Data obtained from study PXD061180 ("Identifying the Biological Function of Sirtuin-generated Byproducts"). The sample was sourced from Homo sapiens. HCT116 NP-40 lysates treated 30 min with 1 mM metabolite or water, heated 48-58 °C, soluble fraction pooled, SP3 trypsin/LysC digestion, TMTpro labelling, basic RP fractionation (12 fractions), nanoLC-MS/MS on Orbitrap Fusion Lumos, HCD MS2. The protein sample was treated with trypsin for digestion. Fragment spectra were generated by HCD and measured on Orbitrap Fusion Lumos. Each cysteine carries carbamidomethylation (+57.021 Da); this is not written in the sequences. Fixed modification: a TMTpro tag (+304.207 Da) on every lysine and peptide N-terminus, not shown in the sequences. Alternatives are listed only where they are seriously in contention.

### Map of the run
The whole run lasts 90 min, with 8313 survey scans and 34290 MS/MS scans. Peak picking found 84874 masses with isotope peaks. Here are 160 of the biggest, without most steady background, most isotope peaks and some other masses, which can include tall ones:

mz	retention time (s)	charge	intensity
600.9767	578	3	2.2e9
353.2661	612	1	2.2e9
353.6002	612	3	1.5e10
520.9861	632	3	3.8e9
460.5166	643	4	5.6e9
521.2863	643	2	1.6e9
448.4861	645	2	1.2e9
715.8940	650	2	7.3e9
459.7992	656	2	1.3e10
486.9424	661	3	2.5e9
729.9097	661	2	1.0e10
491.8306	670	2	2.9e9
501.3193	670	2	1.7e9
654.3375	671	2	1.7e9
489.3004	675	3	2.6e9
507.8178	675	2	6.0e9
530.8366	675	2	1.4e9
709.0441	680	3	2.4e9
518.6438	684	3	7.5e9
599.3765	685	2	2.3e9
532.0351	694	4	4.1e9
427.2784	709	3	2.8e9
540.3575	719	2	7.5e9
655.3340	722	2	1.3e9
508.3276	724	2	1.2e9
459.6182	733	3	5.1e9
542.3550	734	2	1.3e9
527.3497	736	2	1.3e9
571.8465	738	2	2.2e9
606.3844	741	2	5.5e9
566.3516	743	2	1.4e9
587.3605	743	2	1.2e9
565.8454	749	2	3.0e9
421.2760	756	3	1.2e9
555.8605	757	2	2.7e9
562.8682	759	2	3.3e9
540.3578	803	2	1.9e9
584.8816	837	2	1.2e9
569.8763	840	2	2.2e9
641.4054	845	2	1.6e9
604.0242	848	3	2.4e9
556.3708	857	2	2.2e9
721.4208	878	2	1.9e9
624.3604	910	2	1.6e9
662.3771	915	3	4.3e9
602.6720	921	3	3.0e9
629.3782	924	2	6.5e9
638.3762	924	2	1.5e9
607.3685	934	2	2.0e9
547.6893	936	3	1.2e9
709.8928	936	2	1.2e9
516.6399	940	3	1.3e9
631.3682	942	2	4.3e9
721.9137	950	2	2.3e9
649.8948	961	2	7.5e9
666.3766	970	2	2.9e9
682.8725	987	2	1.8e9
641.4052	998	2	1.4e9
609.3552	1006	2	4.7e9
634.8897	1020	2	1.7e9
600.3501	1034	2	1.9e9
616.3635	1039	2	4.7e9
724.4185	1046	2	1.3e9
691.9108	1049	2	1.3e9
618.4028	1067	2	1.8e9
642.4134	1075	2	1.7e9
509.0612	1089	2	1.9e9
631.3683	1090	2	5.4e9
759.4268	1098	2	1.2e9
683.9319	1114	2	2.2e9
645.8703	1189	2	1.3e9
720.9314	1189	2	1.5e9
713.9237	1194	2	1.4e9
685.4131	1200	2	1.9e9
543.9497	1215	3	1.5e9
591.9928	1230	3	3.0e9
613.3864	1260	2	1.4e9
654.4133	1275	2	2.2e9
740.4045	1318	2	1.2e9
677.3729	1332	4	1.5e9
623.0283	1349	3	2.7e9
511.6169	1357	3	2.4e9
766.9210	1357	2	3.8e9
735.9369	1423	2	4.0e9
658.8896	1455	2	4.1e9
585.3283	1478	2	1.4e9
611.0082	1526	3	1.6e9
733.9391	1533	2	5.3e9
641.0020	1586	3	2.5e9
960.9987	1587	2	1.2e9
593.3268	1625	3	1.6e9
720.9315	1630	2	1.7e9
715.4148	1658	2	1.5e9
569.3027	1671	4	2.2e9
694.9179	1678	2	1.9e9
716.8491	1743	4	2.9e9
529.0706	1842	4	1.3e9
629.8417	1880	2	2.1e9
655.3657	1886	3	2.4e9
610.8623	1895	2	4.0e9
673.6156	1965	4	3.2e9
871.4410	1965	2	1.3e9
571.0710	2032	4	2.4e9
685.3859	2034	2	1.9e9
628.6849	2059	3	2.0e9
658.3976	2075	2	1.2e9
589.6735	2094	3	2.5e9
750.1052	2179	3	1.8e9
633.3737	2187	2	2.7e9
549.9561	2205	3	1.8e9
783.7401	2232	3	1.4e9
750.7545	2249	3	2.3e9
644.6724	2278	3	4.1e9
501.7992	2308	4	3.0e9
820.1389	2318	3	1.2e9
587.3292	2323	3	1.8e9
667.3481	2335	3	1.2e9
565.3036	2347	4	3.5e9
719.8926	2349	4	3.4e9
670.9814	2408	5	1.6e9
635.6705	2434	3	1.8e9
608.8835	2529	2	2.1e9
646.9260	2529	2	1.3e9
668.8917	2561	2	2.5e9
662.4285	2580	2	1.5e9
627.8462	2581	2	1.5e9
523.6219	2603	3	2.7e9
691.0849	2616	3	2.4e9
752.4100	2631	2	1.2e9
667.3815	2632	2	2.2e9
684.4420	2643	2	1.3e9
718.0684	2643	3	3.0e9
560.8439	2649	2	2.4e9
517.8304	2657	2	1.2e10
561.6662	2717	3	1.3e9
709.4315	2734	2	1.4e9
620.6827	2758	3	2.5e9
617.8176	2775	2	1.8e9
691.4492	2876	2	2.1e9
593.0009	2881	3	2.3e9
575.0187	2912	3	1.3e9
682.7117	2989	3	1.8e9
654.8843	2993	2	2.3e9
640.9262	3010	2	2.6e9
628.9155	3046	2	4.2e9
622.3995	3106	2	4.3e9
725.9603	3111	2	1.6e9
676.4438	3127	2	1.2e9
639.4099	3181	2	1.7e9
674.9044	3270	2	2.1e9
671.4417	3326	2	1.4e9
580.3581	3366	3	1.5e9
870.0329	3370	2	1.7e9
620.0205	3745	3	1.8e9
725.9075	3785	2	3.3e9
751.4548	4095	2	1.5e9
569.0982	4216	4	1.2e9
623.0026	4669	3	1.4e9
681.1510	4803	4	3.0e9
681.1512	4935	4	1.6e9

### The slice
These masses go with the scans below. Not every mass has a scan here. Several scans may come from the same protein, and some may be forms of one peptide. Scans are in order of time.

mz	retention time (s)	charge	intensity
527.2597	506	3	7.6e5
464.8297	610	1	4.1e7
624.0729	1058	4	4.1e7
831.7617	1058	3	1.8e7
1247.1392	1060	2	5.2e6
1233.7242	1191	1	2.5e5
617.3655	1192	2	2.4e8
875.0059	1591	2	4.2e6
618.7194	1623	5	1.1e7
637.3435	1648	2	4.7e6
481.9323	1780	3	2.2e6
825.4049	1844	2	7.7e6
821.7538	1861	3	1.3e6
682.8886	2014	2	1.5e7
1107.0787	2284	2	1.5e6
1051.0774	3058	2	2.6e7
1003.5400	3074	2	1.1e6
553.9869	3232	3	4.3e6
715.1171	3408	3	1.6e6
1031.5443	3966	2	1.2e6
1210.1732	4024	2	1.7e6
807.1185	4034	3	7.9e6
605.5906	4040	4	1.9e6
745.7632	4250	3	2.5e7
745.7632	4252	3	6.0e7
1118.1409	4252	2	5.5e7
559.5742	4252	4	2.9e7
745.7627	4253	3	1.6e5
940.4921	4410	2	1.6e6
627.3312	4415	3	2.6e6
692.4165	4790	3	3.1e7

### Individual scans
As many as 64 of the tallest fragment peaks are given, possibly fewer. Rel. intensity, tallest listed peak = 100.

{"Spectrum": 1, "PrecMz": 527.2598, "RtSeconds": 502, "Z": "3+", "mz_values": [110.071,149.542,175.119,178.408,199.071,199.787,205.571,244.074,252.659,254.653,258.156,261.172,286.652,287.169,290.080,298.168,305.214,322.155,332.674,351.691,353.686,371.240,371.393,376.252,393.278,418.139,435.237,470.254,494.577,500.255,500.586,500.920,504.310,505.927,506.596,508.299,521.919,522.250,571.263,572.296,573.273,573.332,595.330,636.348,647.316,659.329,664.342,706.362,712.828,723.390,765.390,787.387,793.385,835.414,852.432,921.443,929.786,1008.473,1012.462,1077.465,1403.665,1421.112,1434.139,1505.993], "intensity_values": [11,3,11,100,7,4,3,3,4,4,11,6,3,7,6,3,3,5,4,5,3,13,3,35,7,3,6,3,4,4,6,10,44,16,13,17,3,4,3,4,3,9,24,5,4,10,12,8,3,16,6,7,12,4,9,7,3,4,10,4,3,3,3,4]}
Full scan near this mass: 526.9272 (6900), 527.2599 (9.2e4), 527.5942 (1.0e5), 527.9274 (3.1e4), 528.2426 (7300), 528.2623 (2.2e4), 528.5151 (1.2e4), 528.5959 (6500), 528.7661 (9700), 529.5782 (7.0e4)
Proposed peptide: AQCEQSHLM[Oxidation]R
Conf.: near certain
From: Colorectal mutant cancer protein (MCC, P23508)
Ion assignments:
- y1+, 175.119
- y2+, 322.155
- y3+, 435.237
- y4+, 572.296
- y4++, 286.652
- y5+, 659.329
- y6+, 787.387
- b1+, 376.252
- b2+, 504.310
- b3+, 664.342
- b4+, 793.385
- b5+, 921.443
- b6+, 1008.473
- b7++, 573.273
- y2-CH4SO+, 258.156
- y3-CH4SO+, 371.240
- y4-CH4SO+, 508.299
- y4-CH4SO++, 254.653
- y5-CH4SO+, 595.330
- y6-CH4SO+, 723.390
- y7-CH4SO+, 852.432
- y8-CH4SO+, 1012.462
- b3-NH3+, 647.316
- a3+, 636.348
- a4+, 765.390
- p-CH4SO+++, 505.927
- int QCE, 418.139
- imm. H, 110.071
- whole tag, 305.214

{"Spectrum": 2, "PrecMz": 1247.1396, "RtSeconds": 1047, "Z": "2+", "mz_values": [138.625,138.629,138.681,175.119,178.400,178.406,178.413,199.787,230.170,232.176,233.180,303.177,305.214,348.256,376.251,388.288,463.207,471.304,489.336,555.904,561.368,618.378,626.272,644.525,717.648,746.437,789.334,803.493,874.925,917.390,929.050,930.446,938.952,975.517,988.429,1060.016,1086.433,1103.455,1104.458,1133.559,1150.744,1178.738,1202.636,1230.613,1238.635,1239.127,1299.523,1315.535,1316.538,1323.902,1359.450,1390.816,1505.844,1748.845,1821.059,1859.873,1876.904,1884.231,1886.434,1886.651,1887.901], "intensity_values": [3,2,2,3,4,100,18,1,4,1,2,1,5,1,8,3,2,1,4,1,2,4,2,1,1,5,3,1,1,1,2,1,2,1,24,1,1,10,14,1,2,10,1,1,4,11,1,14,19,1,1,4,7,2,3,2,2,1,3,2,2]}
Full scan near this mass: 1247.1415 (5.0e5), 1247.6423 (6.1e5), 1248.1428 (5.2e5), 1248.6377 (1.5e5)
Proposed peptide: ALEQKPDDAQYYCQR
Conf.: near certain
From: Protein SGT1 homolog (SUGT1, Q9Y2Z0)
Ion assignments:
- y1+, 175.119
- y2+, 303.177
- y3+, 463.207
- y4+, 626.272
- y5+, 789.334
- y6+, 917.390
- y7+, 988.429
- y8+, 1103.455
- y10+, 1315.535
- b1+, 376.251
- b2+, 489.336
- b3+, 618.378
- b4+, 746.437
- b5+, 1178.738
- b7+, 1390.816
- b8+, 1505.844
- y8-NH3+, 1086.433
- a1+, 348.256
- a5+, 1150.744
- p-NH3++, 1238.635
- int LEQK, 803.493
- whole tag, 305.214
- y8+ iso1, 1104.458
- p-NH3++ iso1, 1239.127
- y10+ iso1, 1316.538

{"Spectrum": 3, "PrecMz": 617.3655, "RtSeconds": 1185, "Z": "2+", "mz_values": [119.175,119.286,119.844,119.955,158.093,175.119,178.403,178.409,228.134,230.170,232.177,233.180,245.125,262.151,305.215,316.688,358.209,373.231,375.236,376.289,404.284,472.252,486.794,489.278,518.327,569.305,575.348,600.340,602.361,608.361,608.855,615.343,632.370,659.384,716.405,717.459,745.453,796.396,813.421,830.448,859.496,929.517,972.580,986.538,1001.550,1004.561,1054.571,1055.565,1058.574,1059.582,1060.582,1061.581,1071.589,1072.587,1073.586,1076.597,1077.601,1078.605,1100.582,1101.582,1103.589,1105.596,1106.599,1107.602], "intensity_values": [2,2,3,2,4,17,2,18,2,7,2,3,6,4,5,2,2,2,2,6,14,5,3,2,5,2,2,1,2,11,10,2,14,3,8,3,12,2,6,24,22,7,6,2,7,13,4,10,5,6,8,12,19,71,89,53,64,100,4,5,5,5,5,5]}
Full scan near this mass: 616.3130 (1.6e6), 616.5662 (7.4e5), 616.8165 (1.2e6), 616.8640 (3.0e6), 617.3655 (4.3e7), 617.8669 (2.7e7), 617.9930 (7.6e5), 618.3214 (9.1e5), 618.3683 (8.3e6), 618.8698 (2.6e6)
Proposed peptide: VNGGLNLSR
Conf.: near certain
From: Protein phosphatase 1G (PPM1G, O15355)
Ion assignments:
- y1+, 175.119
- y2+, 262.151
- y3+, 375.236
- y4+, 489.278
- y5+, 602.361
- y6+, 659.384
- y7+, 716.405
- y8+, 830.448
- b1+, 404.284
- b2+, 518.327
- b3+, 575.348
- b4+, 632.370
- b5+, 745.453
- b6+, 859.496
- b7+, 972.580
- y1-NH3+, 158.093
- y2-NH3+, 245.125
- y3-NH3+, 358.209
- y4-NH3+, 472.252
- y8-NH3+, 813.421
- b4-NH3+, 615.343
- a1+, 376.289
- a5+, 717.459
- p-H2O++, 608.361
- p-NH3++, 608.855
- int GGL, 228.134
- whole tag, 305.215

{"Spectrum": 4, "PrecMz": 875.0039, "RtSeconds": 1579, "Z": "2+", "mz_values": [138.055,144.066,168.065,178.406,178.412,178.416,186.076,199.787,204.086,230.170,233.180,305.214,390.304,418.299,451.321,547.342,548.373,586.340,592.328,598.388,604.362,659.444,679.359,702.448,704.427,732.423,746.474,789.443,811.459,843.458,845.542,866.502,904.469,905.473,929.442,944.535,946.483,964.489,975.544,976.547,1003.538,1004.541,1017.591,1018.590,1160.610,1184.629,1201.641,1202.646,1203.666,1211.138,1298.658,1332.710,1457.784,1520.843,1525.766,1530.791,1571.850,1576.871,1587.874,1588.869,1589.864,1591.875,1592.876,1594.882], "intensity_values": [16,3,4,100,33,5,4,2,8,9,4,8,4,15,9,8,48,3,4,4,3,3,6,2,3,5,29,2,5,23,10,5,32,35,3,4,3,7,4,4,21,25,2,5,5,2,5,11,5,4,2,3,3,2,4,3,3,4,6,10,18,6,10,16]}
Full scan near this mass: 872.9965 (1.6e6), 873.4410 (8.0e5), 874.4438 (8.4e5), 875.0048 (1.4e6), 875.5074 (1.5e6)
Proposed peptide: LEGQGDVPTPK
Conf.: near certain
From: Protein SGT1 homolog (SUGT1, Q9Y2Z0)
Ion assignments:
- y1+, 451.321
- y2+, 548.373
- y4+, 746.474
- y5+, 845.542
- y7+, 1017.591
- b1+, 418.299
- b2+, 547.342
- b3+, 604.362
- b4+, 732.423
- b5+, 789.443
- b6+, 904.469
- b7+, 1003.538
- b9+, 1201.641
- a1+, 390.304
- a4+, 704.427
- a7+, 975.544
- whole tag, 305.214
- b6+ iso1, 905.473
- a7+ iso1, 976.547
- b7+ iso1, 1004.541

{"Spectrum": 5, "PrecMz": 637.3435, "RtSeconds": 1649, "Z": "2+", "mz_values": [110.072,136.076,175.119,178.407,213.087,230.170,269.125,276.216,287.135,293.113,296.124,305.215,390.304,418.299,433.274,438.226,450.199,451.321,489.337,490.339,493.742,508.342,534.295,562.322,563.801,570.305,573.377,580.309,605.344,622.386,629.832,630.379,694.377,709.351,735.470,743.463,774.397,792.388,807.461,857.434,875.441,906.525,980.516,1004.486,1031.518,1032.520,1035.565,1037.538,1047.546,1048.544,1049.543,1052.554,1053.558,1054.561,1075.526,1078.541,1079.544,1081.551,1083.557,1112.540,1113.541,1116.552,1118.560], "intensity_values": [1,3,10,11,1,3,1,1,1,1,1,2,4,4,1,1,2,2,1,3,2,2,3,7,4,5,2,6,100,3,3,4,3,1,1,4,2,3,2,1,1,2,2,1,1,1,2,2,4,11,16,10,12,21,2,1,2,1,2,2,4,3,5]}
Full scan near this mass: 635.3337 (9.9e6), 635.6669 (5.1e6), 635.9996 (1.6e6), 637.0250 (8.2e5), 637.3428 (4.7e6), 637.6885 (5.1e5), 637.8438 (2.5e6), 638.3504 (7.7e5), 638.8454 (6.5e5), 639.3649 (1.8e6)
Proposed peptide: LM[Oxidation]ELYER
Conf.: very likely
From: ATP-binding cassette sub-family F member 2 (ABCF2, Q9UG63)
Ion assignments:
- y1+, 175.119
- y4+, 580.309
- y5+, 709.351
- b1+, 418.299
- b3+, 694.377
- b4+, 807.461
- y2-NH3+, 287.135
- y3-NH3+, 450.199
- y6-CH4SO+, 792.388
- b3-CH4SO+, 630.379
- b4-CH4SO+, 743.463
- b5-CH4SO+, 906.525
- b6-CH4SO+, 1035.565
- b6-H2O+, 1081.551
- a1+, 390.304
- p-CH4SO++, 605.344
- imm. Y, 136.076
- whole tag, 305.215

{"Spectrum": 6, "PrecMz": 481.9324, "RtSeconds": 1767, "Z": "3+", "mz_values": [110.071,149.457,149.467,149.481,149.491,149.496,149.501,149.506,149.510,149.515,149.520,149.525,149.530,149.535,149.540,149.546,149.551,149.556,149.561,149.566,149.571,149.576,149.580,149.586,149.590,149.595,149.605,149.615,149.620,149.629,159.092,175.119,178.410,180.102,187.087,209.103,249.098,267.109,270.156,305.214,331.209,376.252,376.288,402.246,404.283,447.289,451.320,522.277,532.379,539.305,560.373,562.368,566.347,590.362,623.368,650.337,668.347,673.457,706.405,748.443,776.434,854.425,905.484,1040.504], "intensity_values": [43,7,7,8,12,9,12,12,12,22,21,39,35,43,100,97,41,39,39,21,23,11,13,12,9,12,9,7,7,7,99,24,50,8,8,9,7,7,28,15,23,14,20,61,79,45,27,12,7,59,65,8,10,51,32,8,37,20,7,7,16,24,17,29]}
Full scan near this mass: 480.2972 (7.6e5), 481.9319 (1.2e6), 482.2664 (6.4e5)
Proposed peptide: VWWEHAGVR
Conf.: near certain
From: Inactive tyrosine-protein kinase 7 (PTK7, Q13308)
Ion assignments:
- y1+, 175.119
- y3+, 331.209
- y4+, 402.246
- y5+, 539.305
- y5++, 270.156
- y6+, 668.347
- y7+, 854.425
- y8+, 1040.504
- b1+, 404.283
- b2+, 590.362
- b3+, 776.434
- b4+, 905.484
- y5-NH3+, 522.277
- y6-H2O+, 650.337
- a1+, 376.288
- a2+, 562.368
- a3+, 748.443
- imm. H, 110.071
- imm. W, 159.092
- whole tag, 305.214

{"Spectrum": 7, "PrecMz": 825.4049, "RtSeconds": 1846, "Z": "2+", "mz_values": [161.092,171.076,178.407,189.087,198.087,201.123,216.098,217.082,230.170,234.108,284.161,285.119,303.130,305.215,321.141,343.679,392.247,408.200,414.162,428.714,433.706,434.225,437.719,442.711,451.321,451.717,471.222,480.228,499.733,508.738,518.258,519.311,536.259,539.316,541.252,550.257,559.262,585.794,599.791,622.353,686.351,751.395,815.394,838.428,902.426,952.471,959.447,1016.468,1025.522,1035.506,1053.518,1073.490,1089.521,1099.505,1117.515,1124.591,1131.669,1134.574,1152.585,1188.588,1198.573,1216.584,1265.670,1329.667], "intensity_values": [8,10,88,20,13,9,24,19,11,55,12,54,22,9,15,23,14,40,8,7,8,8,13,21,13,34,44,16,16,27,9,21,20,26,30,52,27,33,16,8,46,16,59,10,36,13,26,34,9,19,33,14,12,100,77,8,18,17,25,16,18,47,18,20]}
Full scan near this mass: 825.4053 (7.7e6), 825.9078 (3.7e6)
Proposed peptide: SFM[Oxidation]ESGGTVLSTN
Conf.: near certain
From: Protein SGT1 homolog (SUGT1, Q9Y2Z0)
Ion assignments:
- y2+, 234.108
- y3+, 321.141
- y4+, 434.225
- b1+, 392.247
- b2+, 539.316
- b3+, 686.351
- b4+, 815.394
- b5+, 902.426
- b6+, 959.447
- b7+, 1016.468
- b8+, 1117.515
- b9+, 1216.584
- b10+, 1329.667
- y2-H2O+, 216.098
- y2-NH3+, 217.082
- y3-H2O+, 303.130
- b3-CH4SO+, 622.353
- b4-CH4SO+, 751.395
- b5-CH4SO+, 838.428
- b7-CH4SO+, 952.471
- b8-CH4SO+, 1053.518
- b8-H2O+, 1099.505
- b9-CH4SO+, 1152.585
- b9-H2O+, 1198.573
- b10-CH4SO+, 1265.670
- a8+, 1089.521
- a9+, 1188.588
- int ST-CO, 161.092
- int ST-H2O, 171.076
- int ST, 189.087
- int TV, 201.123
- whole tag, 305.215

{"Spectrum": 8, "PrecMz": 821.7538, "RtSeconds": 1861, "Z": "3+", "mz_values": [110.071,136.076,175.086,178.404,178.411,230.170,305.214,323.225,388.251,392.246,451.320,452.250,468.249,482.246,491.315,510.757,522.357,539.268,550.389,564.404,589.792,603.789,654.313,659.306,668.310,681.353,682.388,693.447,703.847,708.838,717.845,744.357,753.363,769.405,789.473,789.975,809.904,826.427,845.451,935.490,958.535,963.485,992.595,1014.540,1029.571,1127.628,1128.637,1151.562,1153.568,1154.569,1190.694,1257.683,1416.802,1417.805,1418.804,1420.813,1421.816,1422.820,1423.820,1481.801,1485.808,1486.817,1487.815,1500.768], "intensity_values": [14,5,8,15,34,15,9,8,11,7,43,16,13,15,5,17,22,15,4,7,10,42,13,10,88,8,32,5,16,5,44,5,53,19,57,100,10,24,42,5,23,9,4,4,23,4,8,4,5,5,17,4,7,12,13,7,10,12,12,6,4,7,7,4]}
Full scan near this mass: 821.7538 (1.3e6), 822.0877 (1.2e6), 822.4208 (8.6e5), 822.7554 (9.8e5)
Proposed peptide: SVYDGHGGEEVALYCAK
Conf.: near certain
From: Protein phosphatase 1G (PPM1G, O15355)
Ion assignments:
- y1+, 451.320
- y2+, 522.357
- y3+, 682.388
- y4+, 845.451
- y5+, 958.535
- y6+, 1029.571
- y7+, 1128.637
- y8+, 1257.683
- y11+, 1500.768
- b1+, 392.246
- b2+, 491.315
- b4+, 769.405
- b5+, 826.427
- b6+, 963.485
- b6++, 482.246
- b7++, 510.757
- b8++, 539.268
- b9++, 603.789
- b10++, 668.310
- b11++, 717.845
- b12++, 753.363
- b13++, 809.904
- b10-H2O++, 659.306
- b11-H2O++, 708.838
- b12-H2O++, 744.357
- a6+, 935.490
- imm. H, 110.071
- imm. Y, 136.076
- whole tag, 305.214

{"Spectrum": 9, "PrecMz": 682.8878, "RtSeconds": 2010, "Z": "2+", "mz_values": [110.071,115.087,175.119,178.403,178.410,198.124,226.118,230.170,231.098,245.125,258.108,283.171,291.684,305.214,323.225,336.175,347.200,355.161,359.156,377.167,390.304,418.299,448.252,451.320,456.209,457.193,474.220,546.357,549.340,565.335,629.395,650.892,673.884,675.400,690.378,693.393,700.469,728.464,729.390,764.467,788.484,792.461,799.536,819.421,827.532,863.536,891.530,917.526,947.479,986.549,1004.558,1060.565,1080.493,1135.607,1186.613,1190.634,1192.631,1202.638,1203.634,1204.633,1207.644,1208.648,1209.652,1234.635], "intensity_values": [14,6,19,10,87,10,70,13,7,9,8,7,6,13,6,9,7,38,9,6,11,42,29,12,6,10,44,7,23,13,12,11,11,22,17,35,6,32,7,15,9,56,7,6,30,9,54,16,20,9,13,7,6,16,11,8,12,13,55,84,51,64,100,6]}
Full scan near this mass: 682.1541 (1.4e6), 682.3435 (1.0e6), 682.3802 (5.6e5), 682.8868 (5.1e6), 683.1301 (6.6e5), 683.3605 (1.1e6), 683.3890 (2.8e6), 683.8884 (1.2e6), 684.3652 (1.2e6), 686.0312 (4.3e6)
Proposed peptide: LQELESVSR
Conf.: near certain
From: Antiviral innate immune response receptor RIG-I (RIGI, O95786)
Ion assignments:
- y1+, 175.119
- y4+, 448.252
- y6+, 690.378
- y7+, 819.421
- y8+, 947.479
- b1+, 418.299
- b2+, 546.357
- b3+, 675.400
- b4+, 788.484
- b5+, 917.526
- b6+, 1004.558
- y2-NH3+, 245.125
- b6-H2O+, 986.549
- a1+, 390.304
- p-H2O++, 673.884
- whole tag, 305.214

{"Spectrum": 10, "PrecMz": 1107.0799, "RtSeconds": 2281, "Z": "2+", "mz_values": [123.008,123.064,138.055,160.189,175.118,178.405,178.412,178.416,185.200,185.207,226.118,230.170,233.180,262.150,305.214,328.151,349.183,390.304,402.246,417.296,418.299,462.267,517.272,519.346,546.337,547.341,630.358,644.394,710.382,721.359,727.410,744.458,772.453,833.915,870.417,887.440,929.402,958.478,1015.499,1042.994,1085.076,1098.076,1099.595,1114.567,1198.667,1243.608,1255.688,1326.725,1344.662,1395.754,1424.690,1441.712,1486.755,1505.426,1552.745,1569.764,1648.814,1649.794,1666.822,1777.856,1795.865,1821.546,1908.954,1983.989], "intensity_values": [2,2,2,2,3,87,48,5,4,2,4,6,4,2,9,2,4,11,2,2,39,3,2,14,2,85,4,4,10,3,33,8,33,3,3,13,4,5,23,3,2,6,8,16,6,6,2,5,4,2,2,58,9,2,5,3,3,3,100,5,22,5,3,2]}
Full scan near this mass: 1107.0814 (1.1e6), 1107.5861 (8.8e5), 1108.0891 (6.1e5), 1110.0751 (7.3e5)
Proposed peptide: LEPQPTEVGACPPALSSR
Conf.: near certain
From: SLC2A4 regulator (SLC2A4RG, Q9NR83)
Ion assignments:
- y1+, 175.118
- y2+, 262.150
- y3+, 349.183
- y4+, 462.267
- y6+, 630.358
- y7+, 727.410
- y8+, 887.440
- y9+, 958.478
- y10+, 1015.499
- y11+, 1114.567
- y12+, 1243.608
- y13+, 1344.662
- y14+, 1441.712
- y14++, 721.359
- y15+, 1569.764
- y16+, 1666.822
- y16++, 833.915
- y17+, 1795.865
- b1+, 418.299
- b2+, 547.341
- b3+, 644.394
- b4+, 772.453
- b7+, 1099.595
- b8+, 1198.667
- b9+, 1255.688
- b10+, 1326.725
- b11+, 1486.755
- y7-NH3+, 710.382
- y8-NH3+, 870.417
- y14-NH3+, 1424.690
- y15-NH3+, 1552.745
- y16-H2O+, 1648.814
- y16-NH3+, 1649.794
- y17-H2O+, 1777.856
- a1+, 390.304
- a2+, 519.346
- a4+, 744.458
- p-H2O++, 1098.076
- int PQ, 226.118
- int PTE, 328.151
- whole tag, 305.214

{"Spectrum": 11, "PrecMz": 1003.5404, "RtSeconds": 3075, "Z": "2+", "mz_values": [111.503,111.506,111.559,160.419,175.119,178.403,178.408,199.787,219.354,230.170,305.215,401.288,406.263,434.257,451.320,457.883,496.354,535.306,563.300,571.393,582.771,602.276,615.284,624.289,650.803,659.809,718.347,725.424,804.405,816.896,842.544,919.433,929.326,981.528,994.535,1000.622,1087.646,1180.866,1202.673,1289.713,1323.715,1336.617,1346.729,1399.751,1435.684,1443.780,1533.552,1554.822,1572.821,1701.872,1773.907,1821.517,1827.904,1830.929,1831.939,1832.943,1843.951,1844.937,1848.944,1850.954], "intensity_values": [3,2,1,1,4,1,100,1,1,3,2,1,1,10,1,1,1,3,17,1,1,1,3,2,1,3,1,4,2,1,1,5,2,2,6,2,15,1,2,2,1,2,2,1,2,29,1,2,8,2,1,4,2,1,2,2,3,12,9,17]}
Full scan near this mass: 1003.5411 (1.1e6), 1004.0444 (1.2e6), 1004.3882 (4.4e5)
Proposed peptide: EEPGSDSGTTAVVALIR
Conf.: near certain
From: Protein phosphatase 1G (PPM1G, O15355)
Ion assignments:
- y1+, 175.119
- y3+, 401.288
- y5+, 571.393
- y8+, 842.544
- y10+, 1000.622
- y11+, 1087.646
- y12+, 1202.673
- y13+, 1289.713
- y14+, 1346.729
- y15+, 1443.780
- y16+, 1572.821
- b1+, 434.257
- b2+, 563.300
- b5+, 804.405
- b6+, 919.433
- b11+, 1336.617
- b12+, 1435.684
- y16-H2O+, 1554.822
- a1+, 406.263
- a2+, 535.306
- p-H2O++, 994.535
- whole tag, 305.215

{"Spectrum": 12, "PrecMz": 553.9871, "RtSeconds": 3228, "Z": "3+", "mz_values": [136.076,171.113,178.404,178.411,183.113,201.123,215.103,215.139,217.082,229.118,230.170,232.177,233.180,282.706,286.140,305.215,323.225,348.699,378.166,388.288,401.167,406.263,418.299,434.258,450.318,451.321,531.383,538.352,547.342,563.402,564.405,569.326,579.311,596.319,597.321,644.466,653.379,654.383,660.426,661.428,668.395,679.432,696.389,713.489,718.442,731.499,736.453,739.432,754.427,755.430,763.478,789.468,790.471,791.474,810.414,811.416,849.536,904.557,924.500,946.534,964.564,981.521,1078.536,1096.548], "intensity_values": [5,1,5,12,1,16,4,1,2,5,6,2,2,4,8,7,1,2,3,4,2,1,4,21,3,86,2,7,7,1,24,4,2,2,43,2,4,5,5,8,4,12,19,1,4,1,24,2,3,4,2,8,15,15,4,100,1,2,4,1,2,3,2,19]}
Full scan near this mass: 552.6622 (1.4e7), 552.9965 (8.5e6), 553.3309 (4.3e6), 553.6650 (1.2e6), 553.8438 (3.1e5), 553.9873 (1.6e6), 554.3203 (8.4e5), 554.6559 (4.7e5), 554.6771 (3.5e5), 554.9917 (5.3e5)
Proposed peptide: EYVDLGDLK
Conf.: near certain
From: Inactive tyrosine-protein kinase 7 (PTK7, Q13308)
Ion assignments:
- y1+, 451.321
- y2+, 564.405
- y2++, 282.706
- y3+, 679.432
- y4+, 736.453
- y5+, 849.536
- y6+, 964.564
- b1+, 434.258
- b2+, 597.321
- b3+, 696.389
- b4+, 811.416
- b5+, 924.500
- b6+, 981.521
- b7+, 1096.548
- y3-H2O+, 661.428
- y4-H2O+, 718.442
- b2-H2O+, 579.311
- b7-H2O+, 1078.536
- a1+, 406.263
- a2+, 569.326
- a3+, 668.395
- int LG, 171.113
- int DL-CO, 201.123
- int VD, 215.103
- int DL, 229.118
- int DLG, 286.140
- int YVD, 378.166
- int DLGD, 401.167
- imm. Y, 136.076
- whole tag, 305.215

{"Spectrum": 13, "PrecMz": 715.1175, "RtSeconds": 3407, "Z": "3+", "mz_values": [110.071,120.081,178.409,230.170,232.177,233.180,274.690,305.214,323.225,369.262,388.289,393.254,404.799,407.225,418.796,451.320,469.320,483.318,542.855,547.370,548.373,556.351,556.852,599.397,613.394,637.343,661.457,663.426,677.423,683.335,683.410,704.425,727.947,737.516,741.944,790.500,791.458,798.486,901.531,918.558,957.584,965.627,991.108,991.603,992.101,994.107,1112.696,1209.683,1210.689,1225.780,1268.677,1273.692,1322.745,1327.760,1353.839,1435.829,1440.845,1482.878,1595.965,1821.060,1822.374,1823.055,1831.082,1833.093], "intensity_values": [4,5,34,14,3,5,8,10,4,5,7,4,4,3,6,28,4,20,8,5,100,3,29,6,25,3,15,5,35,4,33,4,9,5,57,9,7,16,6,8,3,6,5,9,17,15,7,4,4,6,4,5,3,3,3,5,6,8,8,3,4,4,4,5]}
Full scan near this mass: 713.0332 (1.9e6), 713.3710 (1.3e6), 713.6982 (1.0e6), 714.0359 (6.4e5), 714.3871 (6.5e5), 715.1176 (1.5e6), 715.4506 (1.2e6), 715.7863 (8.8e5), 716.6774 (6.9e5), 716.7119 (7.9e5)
Proposed peptide: KVEFIQELPK
Conf.: near certain
From: Acyl-coenzyme A synthetase ACSM3, mitochondrial (ACSM3, Q53FZ2)
Ion assignments:
- y1+, 451.320
- y2+, 548.373
- y2++, 274.690
- y3+, 661.457
- y4+, 790.500
- y5+, 918.558
- b1+, 737.516
- b1++, 369.262
- b2++, 418.796
- b3+, 965.627
- b3++, 483.318
- b4+, 1112.696
- b4++, 556.852
- b5+, 1225.780
- b5++, 613.394
- b6+, 1353.839
- b6++, 677.423
- b7+, 1482.878
- b7++, 741.944
- b8+, 1595.965
- b8++, 798.486
- y5-NH3+, 901.531
- imm. F, 120.081
- whole tag, 305.214

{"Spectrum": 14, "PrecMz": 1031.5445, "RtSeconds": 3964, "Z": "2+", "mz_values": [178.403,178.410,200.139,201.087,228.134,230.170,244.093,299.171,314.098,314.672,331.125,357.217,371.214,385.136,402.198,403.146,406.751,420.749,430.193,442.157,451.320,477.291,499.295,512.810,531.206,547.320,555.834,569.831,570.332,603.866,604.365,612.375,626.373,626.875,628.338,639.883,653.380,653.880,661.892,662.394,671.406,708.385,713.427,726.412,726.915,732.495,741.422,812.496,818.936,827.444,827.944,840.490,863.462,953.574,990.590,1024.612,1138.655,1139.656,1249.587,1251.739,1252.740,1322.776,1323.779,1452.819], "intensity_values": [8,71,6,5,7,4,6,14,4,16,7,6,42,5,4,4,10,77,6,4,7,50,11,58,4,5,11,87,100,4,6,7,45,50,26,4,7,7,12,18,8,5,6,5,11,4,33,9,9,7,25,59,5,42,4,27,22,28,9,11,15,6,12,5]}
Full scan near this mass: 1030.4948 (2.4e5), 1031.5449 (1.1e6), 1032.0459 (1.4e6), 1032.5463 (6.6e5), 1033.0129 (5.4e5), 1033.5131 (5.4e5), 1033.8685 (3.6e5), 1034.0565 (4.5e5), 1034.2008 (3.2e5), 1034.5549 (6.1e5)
Proposed peptide: GHELVLANIAESDAGVY
Conf.: near certain
From: Inactive tyrosine-protein kinase 7 (PTK7, Q13308)
Ion assignments:
- b2+, 499.295
- b3+, 628.338
- b4+, 741.422
- b5+, 840.490
- b6+, 953.574
- b7+, 1024.612
- b8+, 1138.655
- b8++, 569.831
- b9+, 1251.739
- b9++, 626.373
- b10+, 1322.776
- b10++, 661.892
- b11++, 726.412
- b13++, 827.444
- b10-NH3++, 653.380
- b13-NH3++, 818.936
- a4+, 713.427
- a5+, 812.496
- int AGV, 228.134
- int DAG, 244.093
- int LAN, 299.171
- int SDAG, 331.125
- int AESD, 403.146
- b8++ iso1, 570.332
- b9++ iso1, 626.875
- b10-NH3++ iso1, 653.880
- b10++ iso1, 662.394
- b8+ iso1, 1139.656
- b9+ iso1, 1252.740

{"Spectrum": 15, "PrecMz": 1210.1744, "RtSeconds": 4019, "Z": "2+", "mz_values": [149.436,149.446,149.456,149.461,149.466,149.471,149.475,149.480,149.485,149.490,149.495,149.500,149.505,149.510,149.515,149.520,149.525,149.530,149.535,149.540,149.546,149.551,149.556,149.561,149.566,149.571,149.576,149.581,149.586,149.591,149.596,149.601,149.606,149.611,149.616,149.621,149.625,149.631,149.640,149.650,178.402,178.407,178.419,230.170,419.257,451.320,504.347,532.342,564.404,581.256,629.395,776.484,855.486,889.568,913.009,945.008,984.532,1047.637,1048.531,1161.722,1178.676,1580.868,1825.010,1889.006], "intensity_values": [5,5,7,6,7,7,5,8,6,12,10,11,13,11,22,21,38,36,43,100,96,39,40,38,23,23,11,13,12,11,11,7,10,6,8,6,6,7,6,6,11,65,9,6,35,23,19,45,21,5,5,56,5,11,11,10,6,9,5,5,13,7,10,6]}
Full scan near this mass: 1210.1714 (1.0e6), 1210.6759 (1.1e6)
Proposed peptide: NLPPEEQM[Oxidation]ISALPDIK
Conf.: near certain
From: Protein phosphatase 1G (PPM1G, O15355)
Ion assignments:
- y1+, 451.320
- y2+, 564.404
- y4+, 776.484
- y5+, 889.568
- y7+, 1047.637
- b1+, 419.257
- b2+, 532.342
- b3+, 629.395
- b5+, 855.486
- b6+, 984.532
- a2+, 504.347
- int PPEEQ, 581.256

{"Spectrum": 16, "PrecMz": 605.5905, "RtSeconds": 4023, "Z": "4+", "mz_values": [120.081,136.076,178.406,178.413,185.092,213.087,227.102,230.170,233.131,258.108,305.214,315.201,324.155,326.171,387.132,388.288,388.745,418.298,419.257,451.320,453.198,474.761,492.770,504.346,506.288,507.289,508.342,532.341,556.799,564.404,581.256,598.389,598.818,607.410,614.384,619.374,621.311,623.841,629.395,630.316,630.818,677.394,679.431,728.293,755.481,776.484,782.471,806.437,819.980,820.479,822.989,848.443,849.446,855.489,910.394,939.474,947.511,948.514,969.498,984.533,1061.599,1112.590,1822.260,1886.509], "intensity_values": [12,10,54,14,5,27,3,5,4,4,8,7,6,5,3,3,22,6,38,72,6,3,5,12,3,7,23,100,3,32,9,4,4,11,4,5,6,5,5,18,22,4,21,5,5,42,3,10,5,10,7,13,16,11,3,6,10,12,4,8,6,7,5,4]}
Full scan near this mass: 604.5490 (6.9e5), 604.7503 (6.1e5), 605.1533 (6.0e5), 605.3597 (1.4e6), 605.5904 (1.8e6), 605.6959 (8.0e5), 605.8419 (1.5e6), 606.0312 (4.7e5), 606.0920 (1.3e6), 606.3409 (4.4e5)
Same neutral mass as scan 15, in a different charge state and at about the same time. Shared peaks include that scan's b1+, b2+, b3+, b5+, b6+, y1+, y2+ and y4+.
Proposed peptide: NLPPEEQM[Oxidation]ISALPDIK
Conf.: near certain
From: Protein phosphatase 1G (PPM1G, O15355)
Ion assignments:
- y1+, 451.320
- y2+, 564.404
- y3+, 679.431
- y4+, 776.484
- y4++, 388.745
- b1+, 419.257
- b2+, 532.341
- b3+, 629.395
- b5+, 855.489
- b6+, 984.533
- b7+, 1112.590
- a2+, 504.346
- int PD-CO, 185.092
- int PD, 213.087
- int PE, 227.102
- int EQ, 258.108
- int PPE, 324.155
- int LPD, 326.171
- int PPEE, 453.198
- int PPEEQ, 581.256
- int PPEEQM[Oxidation], 728.293
- whole tag, 305.214

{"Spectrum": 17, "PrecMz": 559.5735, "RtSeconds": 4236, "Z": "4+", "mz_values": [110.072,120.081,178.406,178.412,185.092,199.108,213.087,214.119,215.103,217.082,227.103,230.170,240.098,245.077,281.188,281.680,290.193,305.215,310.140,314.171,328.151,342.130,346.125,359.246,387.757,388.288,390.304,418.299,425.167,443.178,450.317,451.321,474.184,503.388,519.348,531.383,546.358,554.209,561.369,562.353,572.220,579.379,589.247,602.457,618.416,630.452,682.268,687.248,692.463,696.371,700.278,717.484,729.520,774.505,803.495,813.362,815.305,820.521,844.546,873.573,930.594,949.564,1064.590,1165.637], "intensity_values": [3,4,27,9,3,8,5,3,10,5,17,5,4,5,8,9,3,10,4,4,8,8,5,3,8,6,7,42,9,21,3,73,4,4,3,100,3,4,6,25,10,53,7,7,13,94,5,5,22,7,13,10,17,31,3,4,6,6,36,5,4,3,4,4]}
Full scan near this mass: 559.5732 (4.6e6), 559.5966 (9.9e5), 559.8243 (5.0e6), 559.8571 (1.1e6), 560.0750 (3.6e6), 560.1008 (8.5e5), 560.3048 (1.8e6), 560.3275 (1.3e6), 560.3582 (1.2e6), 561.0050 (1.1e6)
Proposed peptide: LLVVDPETDEQLQK
Conf.: near certain
From: Na(+)/H(+) exchange regulatory cofactor NHE-RF1 (NHERF1, O14745)
Ion assignments:
- y1+, 451.321
- y2+, 579.379
- y2++, 290.193
- y3+, 692.463
- y4+, 820.521
- y5+, 949.564
- y6+, 1064.590
- y7+, 1165.637
- y9++, 696.371
- b1+, 418.299
- b2+, 531.383
- b3+, 630.452
- b4+, 729.520
- b5+, 844.546
- y2-H2O+, 561.369
- y2-NH3+, 562.353
- y2-NH3++, 281.680
- y4-NH3+, 803.495
- a1+, 390.304
- a2+, 503.388
- a3+, 602.457
- int DP-CO, 185.092
- int PE-CO, 199.108
- int DP, 213.087
- int VD, 215.103
- int TD, 217.082
- int PE, 227.103
- int DE, 245.077
- int PET-H2O, 310.140
- int VVD, 314.171
- int PET, 328.151
- int DPE, 342.130
- int ETD, 346.125
- int DPET, 443.178
- int TDEQ, 474.184
- int PETDE, 572.220
- int PETDEQ, 700.278
- whole tag, 305.215

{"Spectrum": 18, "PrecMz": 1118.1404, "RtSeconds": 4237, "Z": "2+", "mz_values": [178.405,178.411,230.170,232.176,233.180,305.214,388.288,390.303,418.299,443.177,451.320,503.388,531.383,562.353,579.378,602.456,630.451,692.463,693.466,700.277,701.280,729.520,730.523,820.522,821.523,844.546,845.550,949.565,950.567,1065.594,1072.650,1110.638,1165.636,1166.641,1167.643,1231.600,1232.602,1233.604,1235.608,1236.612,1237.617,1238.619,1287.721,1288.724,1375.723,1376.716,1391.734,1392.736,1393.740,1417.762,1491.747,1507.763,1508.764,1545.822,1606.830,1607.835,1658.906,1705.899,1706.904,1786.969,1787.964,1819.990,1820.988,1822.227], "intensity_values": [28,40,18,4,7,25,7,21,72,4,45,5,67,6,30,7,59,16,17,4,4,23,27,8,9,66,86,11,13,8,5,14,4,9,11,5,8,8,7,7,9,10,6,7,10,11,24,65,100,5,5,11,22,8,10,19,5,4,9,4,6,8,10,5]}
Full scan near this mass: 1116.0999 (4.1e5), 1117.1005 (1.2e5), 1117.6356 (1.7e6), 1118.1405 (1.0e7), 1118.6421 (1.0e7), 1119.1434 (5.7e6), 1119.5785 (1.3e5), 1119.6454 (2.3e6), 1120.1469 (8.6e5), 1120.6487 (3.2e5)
Same neutral mass as scan 17, at another charge and at about the same time. Recurring here: scan 17's b4+, b5+, y1+, y2+, y3+, y4+, y5+ and y7+.
Proposed peptide: LLVVDPETDEQLQK
Conf.: near certain
From: Na(+)/H(+) exchange regulatory cofactor NHE-RF1 (NHERF1, O14745)
Ion assignments:
- y1+, 451.320
- y2+, 579.378
- y3+, 692.463
- y4+, 820.522
- y5+, 949.565
- y7+, 1165.636
- y9+, 1391.734
- b1+, 418.299
- b2+, 531.383
- b3+, 630.451
- b4+, 729.520
- b5+, 844.546
- y2-NH3+, 562.353
- a1+, 390.303
- a2+, 503.388
- a3+, 602.456
- int DPET, 443.177
- int PETDEQ, 700.277
- whole tag, 305.214
- y5+ iso1, 950.567

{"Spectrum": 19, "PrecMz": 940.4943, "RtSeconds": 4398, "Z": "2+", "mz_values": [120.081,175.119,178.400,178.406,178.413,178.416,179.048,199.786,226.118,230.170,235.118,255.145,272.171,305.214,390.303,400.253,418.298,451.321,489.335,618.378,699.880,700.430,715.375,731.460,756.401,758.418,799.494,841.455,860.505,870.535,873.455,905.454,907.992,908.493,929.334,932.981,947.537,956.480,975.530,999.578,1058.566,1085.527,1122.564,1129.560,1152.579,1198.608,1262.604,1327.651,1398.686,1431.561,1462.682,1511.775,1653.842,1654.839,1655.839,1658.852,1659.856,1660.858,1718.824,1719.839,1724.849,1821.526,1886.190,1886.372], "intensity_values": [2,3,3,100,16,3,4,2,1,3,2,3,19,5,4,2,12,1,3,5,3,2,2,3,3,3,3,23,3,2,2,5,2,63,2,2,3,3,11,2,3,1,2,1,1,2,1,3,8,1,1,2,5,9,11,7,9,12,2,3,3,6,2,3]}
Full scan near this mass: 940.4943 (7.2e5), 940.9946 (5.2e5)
Proposed peptide: LAEIEDM[Oxidation]PLFEPR
Conf.: near certain
From: Inactive tyrosine-protein kinase 7 (PTK7, Q13308)
Ion assignments:
- y1+, 175.119
- y2+, 272.171
- y6+, 758.418
- y7+, 905.454
- y10+, 1262.604
- y12+, 1462.682
- b1+, 418.298
- b2+, 489.335
- b3+, 618.378
- b4+, 731.460
- b5+, 860.505
- b6+, 975.530
- b7+, 1122.564
- y2-NH3+, 255.145
- y7-CH4SO+, 841.455
- y8-CH4SO+, 956.480
- y9-CH4SO+, 1085.527
- y10-CH4SO+, 1198.608
- y11-CH4SO+, 1327.651
- y12-CH4SO+, 1398.686
- b7-CH4SO+, 1058.566
- a1+, 390.303
- a6+, 947.537
- p-CH4SO++, 908.493
- imm. F, 120.081
- whole tag, 305.214

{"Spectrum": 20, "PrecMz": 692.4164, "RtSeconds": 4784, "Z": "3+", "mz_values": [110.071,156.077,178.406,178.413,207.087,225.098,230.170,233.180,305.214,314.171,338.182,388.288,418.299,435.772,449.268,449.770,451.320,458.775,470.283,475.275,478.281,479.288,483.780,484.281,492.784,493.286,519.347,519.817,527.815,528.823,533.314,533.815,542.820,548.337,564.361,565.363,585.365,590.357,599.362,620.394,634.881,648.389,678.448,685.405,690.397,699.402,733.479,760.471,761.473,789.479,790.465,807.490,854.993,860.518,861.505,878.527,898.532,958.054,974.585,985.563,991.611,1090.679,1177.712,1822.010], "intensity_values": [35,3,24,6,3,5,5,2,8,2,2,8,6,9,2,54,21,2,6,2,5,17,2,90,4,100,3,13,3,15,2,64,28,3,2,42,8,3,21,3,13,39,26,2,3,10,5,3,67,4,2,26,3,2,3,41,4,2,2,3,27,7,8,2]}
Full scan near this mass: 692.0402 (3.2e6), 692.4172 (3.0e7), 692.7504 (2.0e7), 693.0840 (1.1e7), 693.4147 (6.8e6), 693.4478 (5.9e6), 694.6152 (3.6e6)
Proposed peptide: ITELHSVIAELNK
Conf.: near certain
From: Colorectal mutant cancer protein (MCC, P23508)
Ion assignments:
- y1+, 451.320
- y2+, 565.363
- y3+, 678.448
- y4+, 807.490
- y5+, 878.527
- y6+, 991.611
- y7+, 1090.679
- y8+, 1177.712
- b1+, 418.299
- b2+, 519.347
- b3+, 648.389
- b4+, 761.473
- b5+, 898.532
- b5++, 449.770
- b6+, 985.563
- b6++, 493.286
- b7++, 542.820
- b8++, 599.362
- b9++, 634.881
- b10++, 699.402
- y2-NH3+, 548.337
- y4-H2O+, 789.479
- y4-NH3+, 790.465
- y5-H2O+, 860.518
- y5-NH3+, 861.505
- y6-NH3+, 974.585
- b6-H2O++, 484.281
- b7-H2O++, 533.815
- b8-H2O++, 590.357
- b10-H2O++, 690.397
- a3+, 620.394
- a4+, 733.479
- int HS-H2O, 207.087
- int HS, 225.098
- int IAE, 314.171
- int LHS, 338.182
- imm. H, 110.071
- whole tag, 305.214

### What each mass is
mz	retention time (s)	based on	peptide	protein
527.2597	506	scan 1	AQCEQSHLM[Oxidation]R	MCC
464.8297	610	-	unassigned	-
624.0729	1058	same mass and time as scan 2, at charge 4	ALEQKPDDAQYYCQR	SUGT1
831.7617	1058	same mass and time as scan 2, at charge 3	ALEQKPDDAQYYCQR	SUGT1
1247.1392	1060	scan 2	ALEQKPDDAQYYCQR	SUGT1
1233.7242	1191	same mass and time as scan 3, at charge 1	VNGGLNLSR	PPM1G
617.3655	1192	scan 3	VNGGLNLSR	PPM1G
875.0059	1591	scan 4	LEGQGDVPTPK	SUGT1
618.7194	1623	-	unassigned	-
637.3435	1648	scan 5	LM[Oxidation]ELYER	ABCF2
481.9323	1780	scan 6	VWWEHAGVR	PTK7
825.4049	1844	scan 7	SFM[Oxidation]ESGGTVLSTN	SUGT1
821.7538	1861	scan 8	SVYDGHGGEEVALYCAK	PPM1G
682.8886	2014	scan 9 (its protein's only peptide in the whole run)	LQELESVSR	RIGI (rests on one peptide)
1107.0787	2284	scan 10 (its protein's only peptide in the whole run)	LEPQPTEVGACPPALSSR	SLC2A4RG (rests on one peptide)
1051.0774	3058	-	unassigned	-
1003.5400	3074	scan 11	EEPGSDSGTTAVVALIR	PPM1G
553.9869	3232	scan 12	EYVDLGDLK	PTK7
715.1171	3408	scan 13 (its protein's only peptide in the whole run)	KVEFIQELPK	ACSM3 (rests on one peptide)
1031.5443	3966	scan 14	GHELVLANIAESDAGVY	PTK7
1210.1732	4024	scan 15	NLPPEEQM[Oxidation]ISALPDIK	PPM1G
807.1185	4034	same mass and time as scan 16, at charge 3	NLPPEEQM[Oxidation]ISALPDIK	PPM1G
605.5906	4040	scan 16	NLPPEEQM[Oxidation]ISALPDIK	PPM1G
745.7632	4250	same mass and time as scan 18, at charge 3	LLVVDPETDEQLQK	NHERF1
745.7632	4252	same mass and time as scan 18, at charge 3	LLVVDPETDEQLQK	NHERF1
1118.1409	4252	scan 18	LLVVDPETDEQLQK	NHERF1
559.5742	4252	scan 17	LLVVDPETDEQLQK	NHERF1
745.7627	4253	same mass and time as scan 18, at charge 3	LLVVDPETDEQLQK	NHERF1
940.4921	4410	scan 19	LAEIEDM[Oxidation]PLFEPR	PTK7
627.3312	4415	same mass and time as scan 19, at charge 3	LAEIEDM[Oxidation]PLFEPR	PTK7
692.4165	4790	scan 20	ITELHSVIAELNK	MCC

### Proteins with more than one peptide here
- Scans 1 and 20: 2 peptides of Colorectal mutant cancer protein (MCC, P23508). These scans cover residues 56-65 and 82-94 of its 829 residues.
- Scans 2, 4 and 7: 3 peptides of Protein SGT1 homolog (SUGT1, Q9Y2Z0). These scans cover residues 37-51, 257-267 and 331-343 of its 365 residues.
- Scans 3, 8, 11, 15 and 16: 4 peptides of Protein phosphatase 1G (PPM1G, O15355). These scans cover residues 57-73, 321-337, 390-398 and 410-425 of its 546 residues.
- Scans 6, 12, 14 and 19: 4 peptides of Inactive tyrosine-protein kinase 7 (PTK7, Q13308). These scans cover residues 319-331, 354-362, 373-389 and 876-884 of its 1070 residues.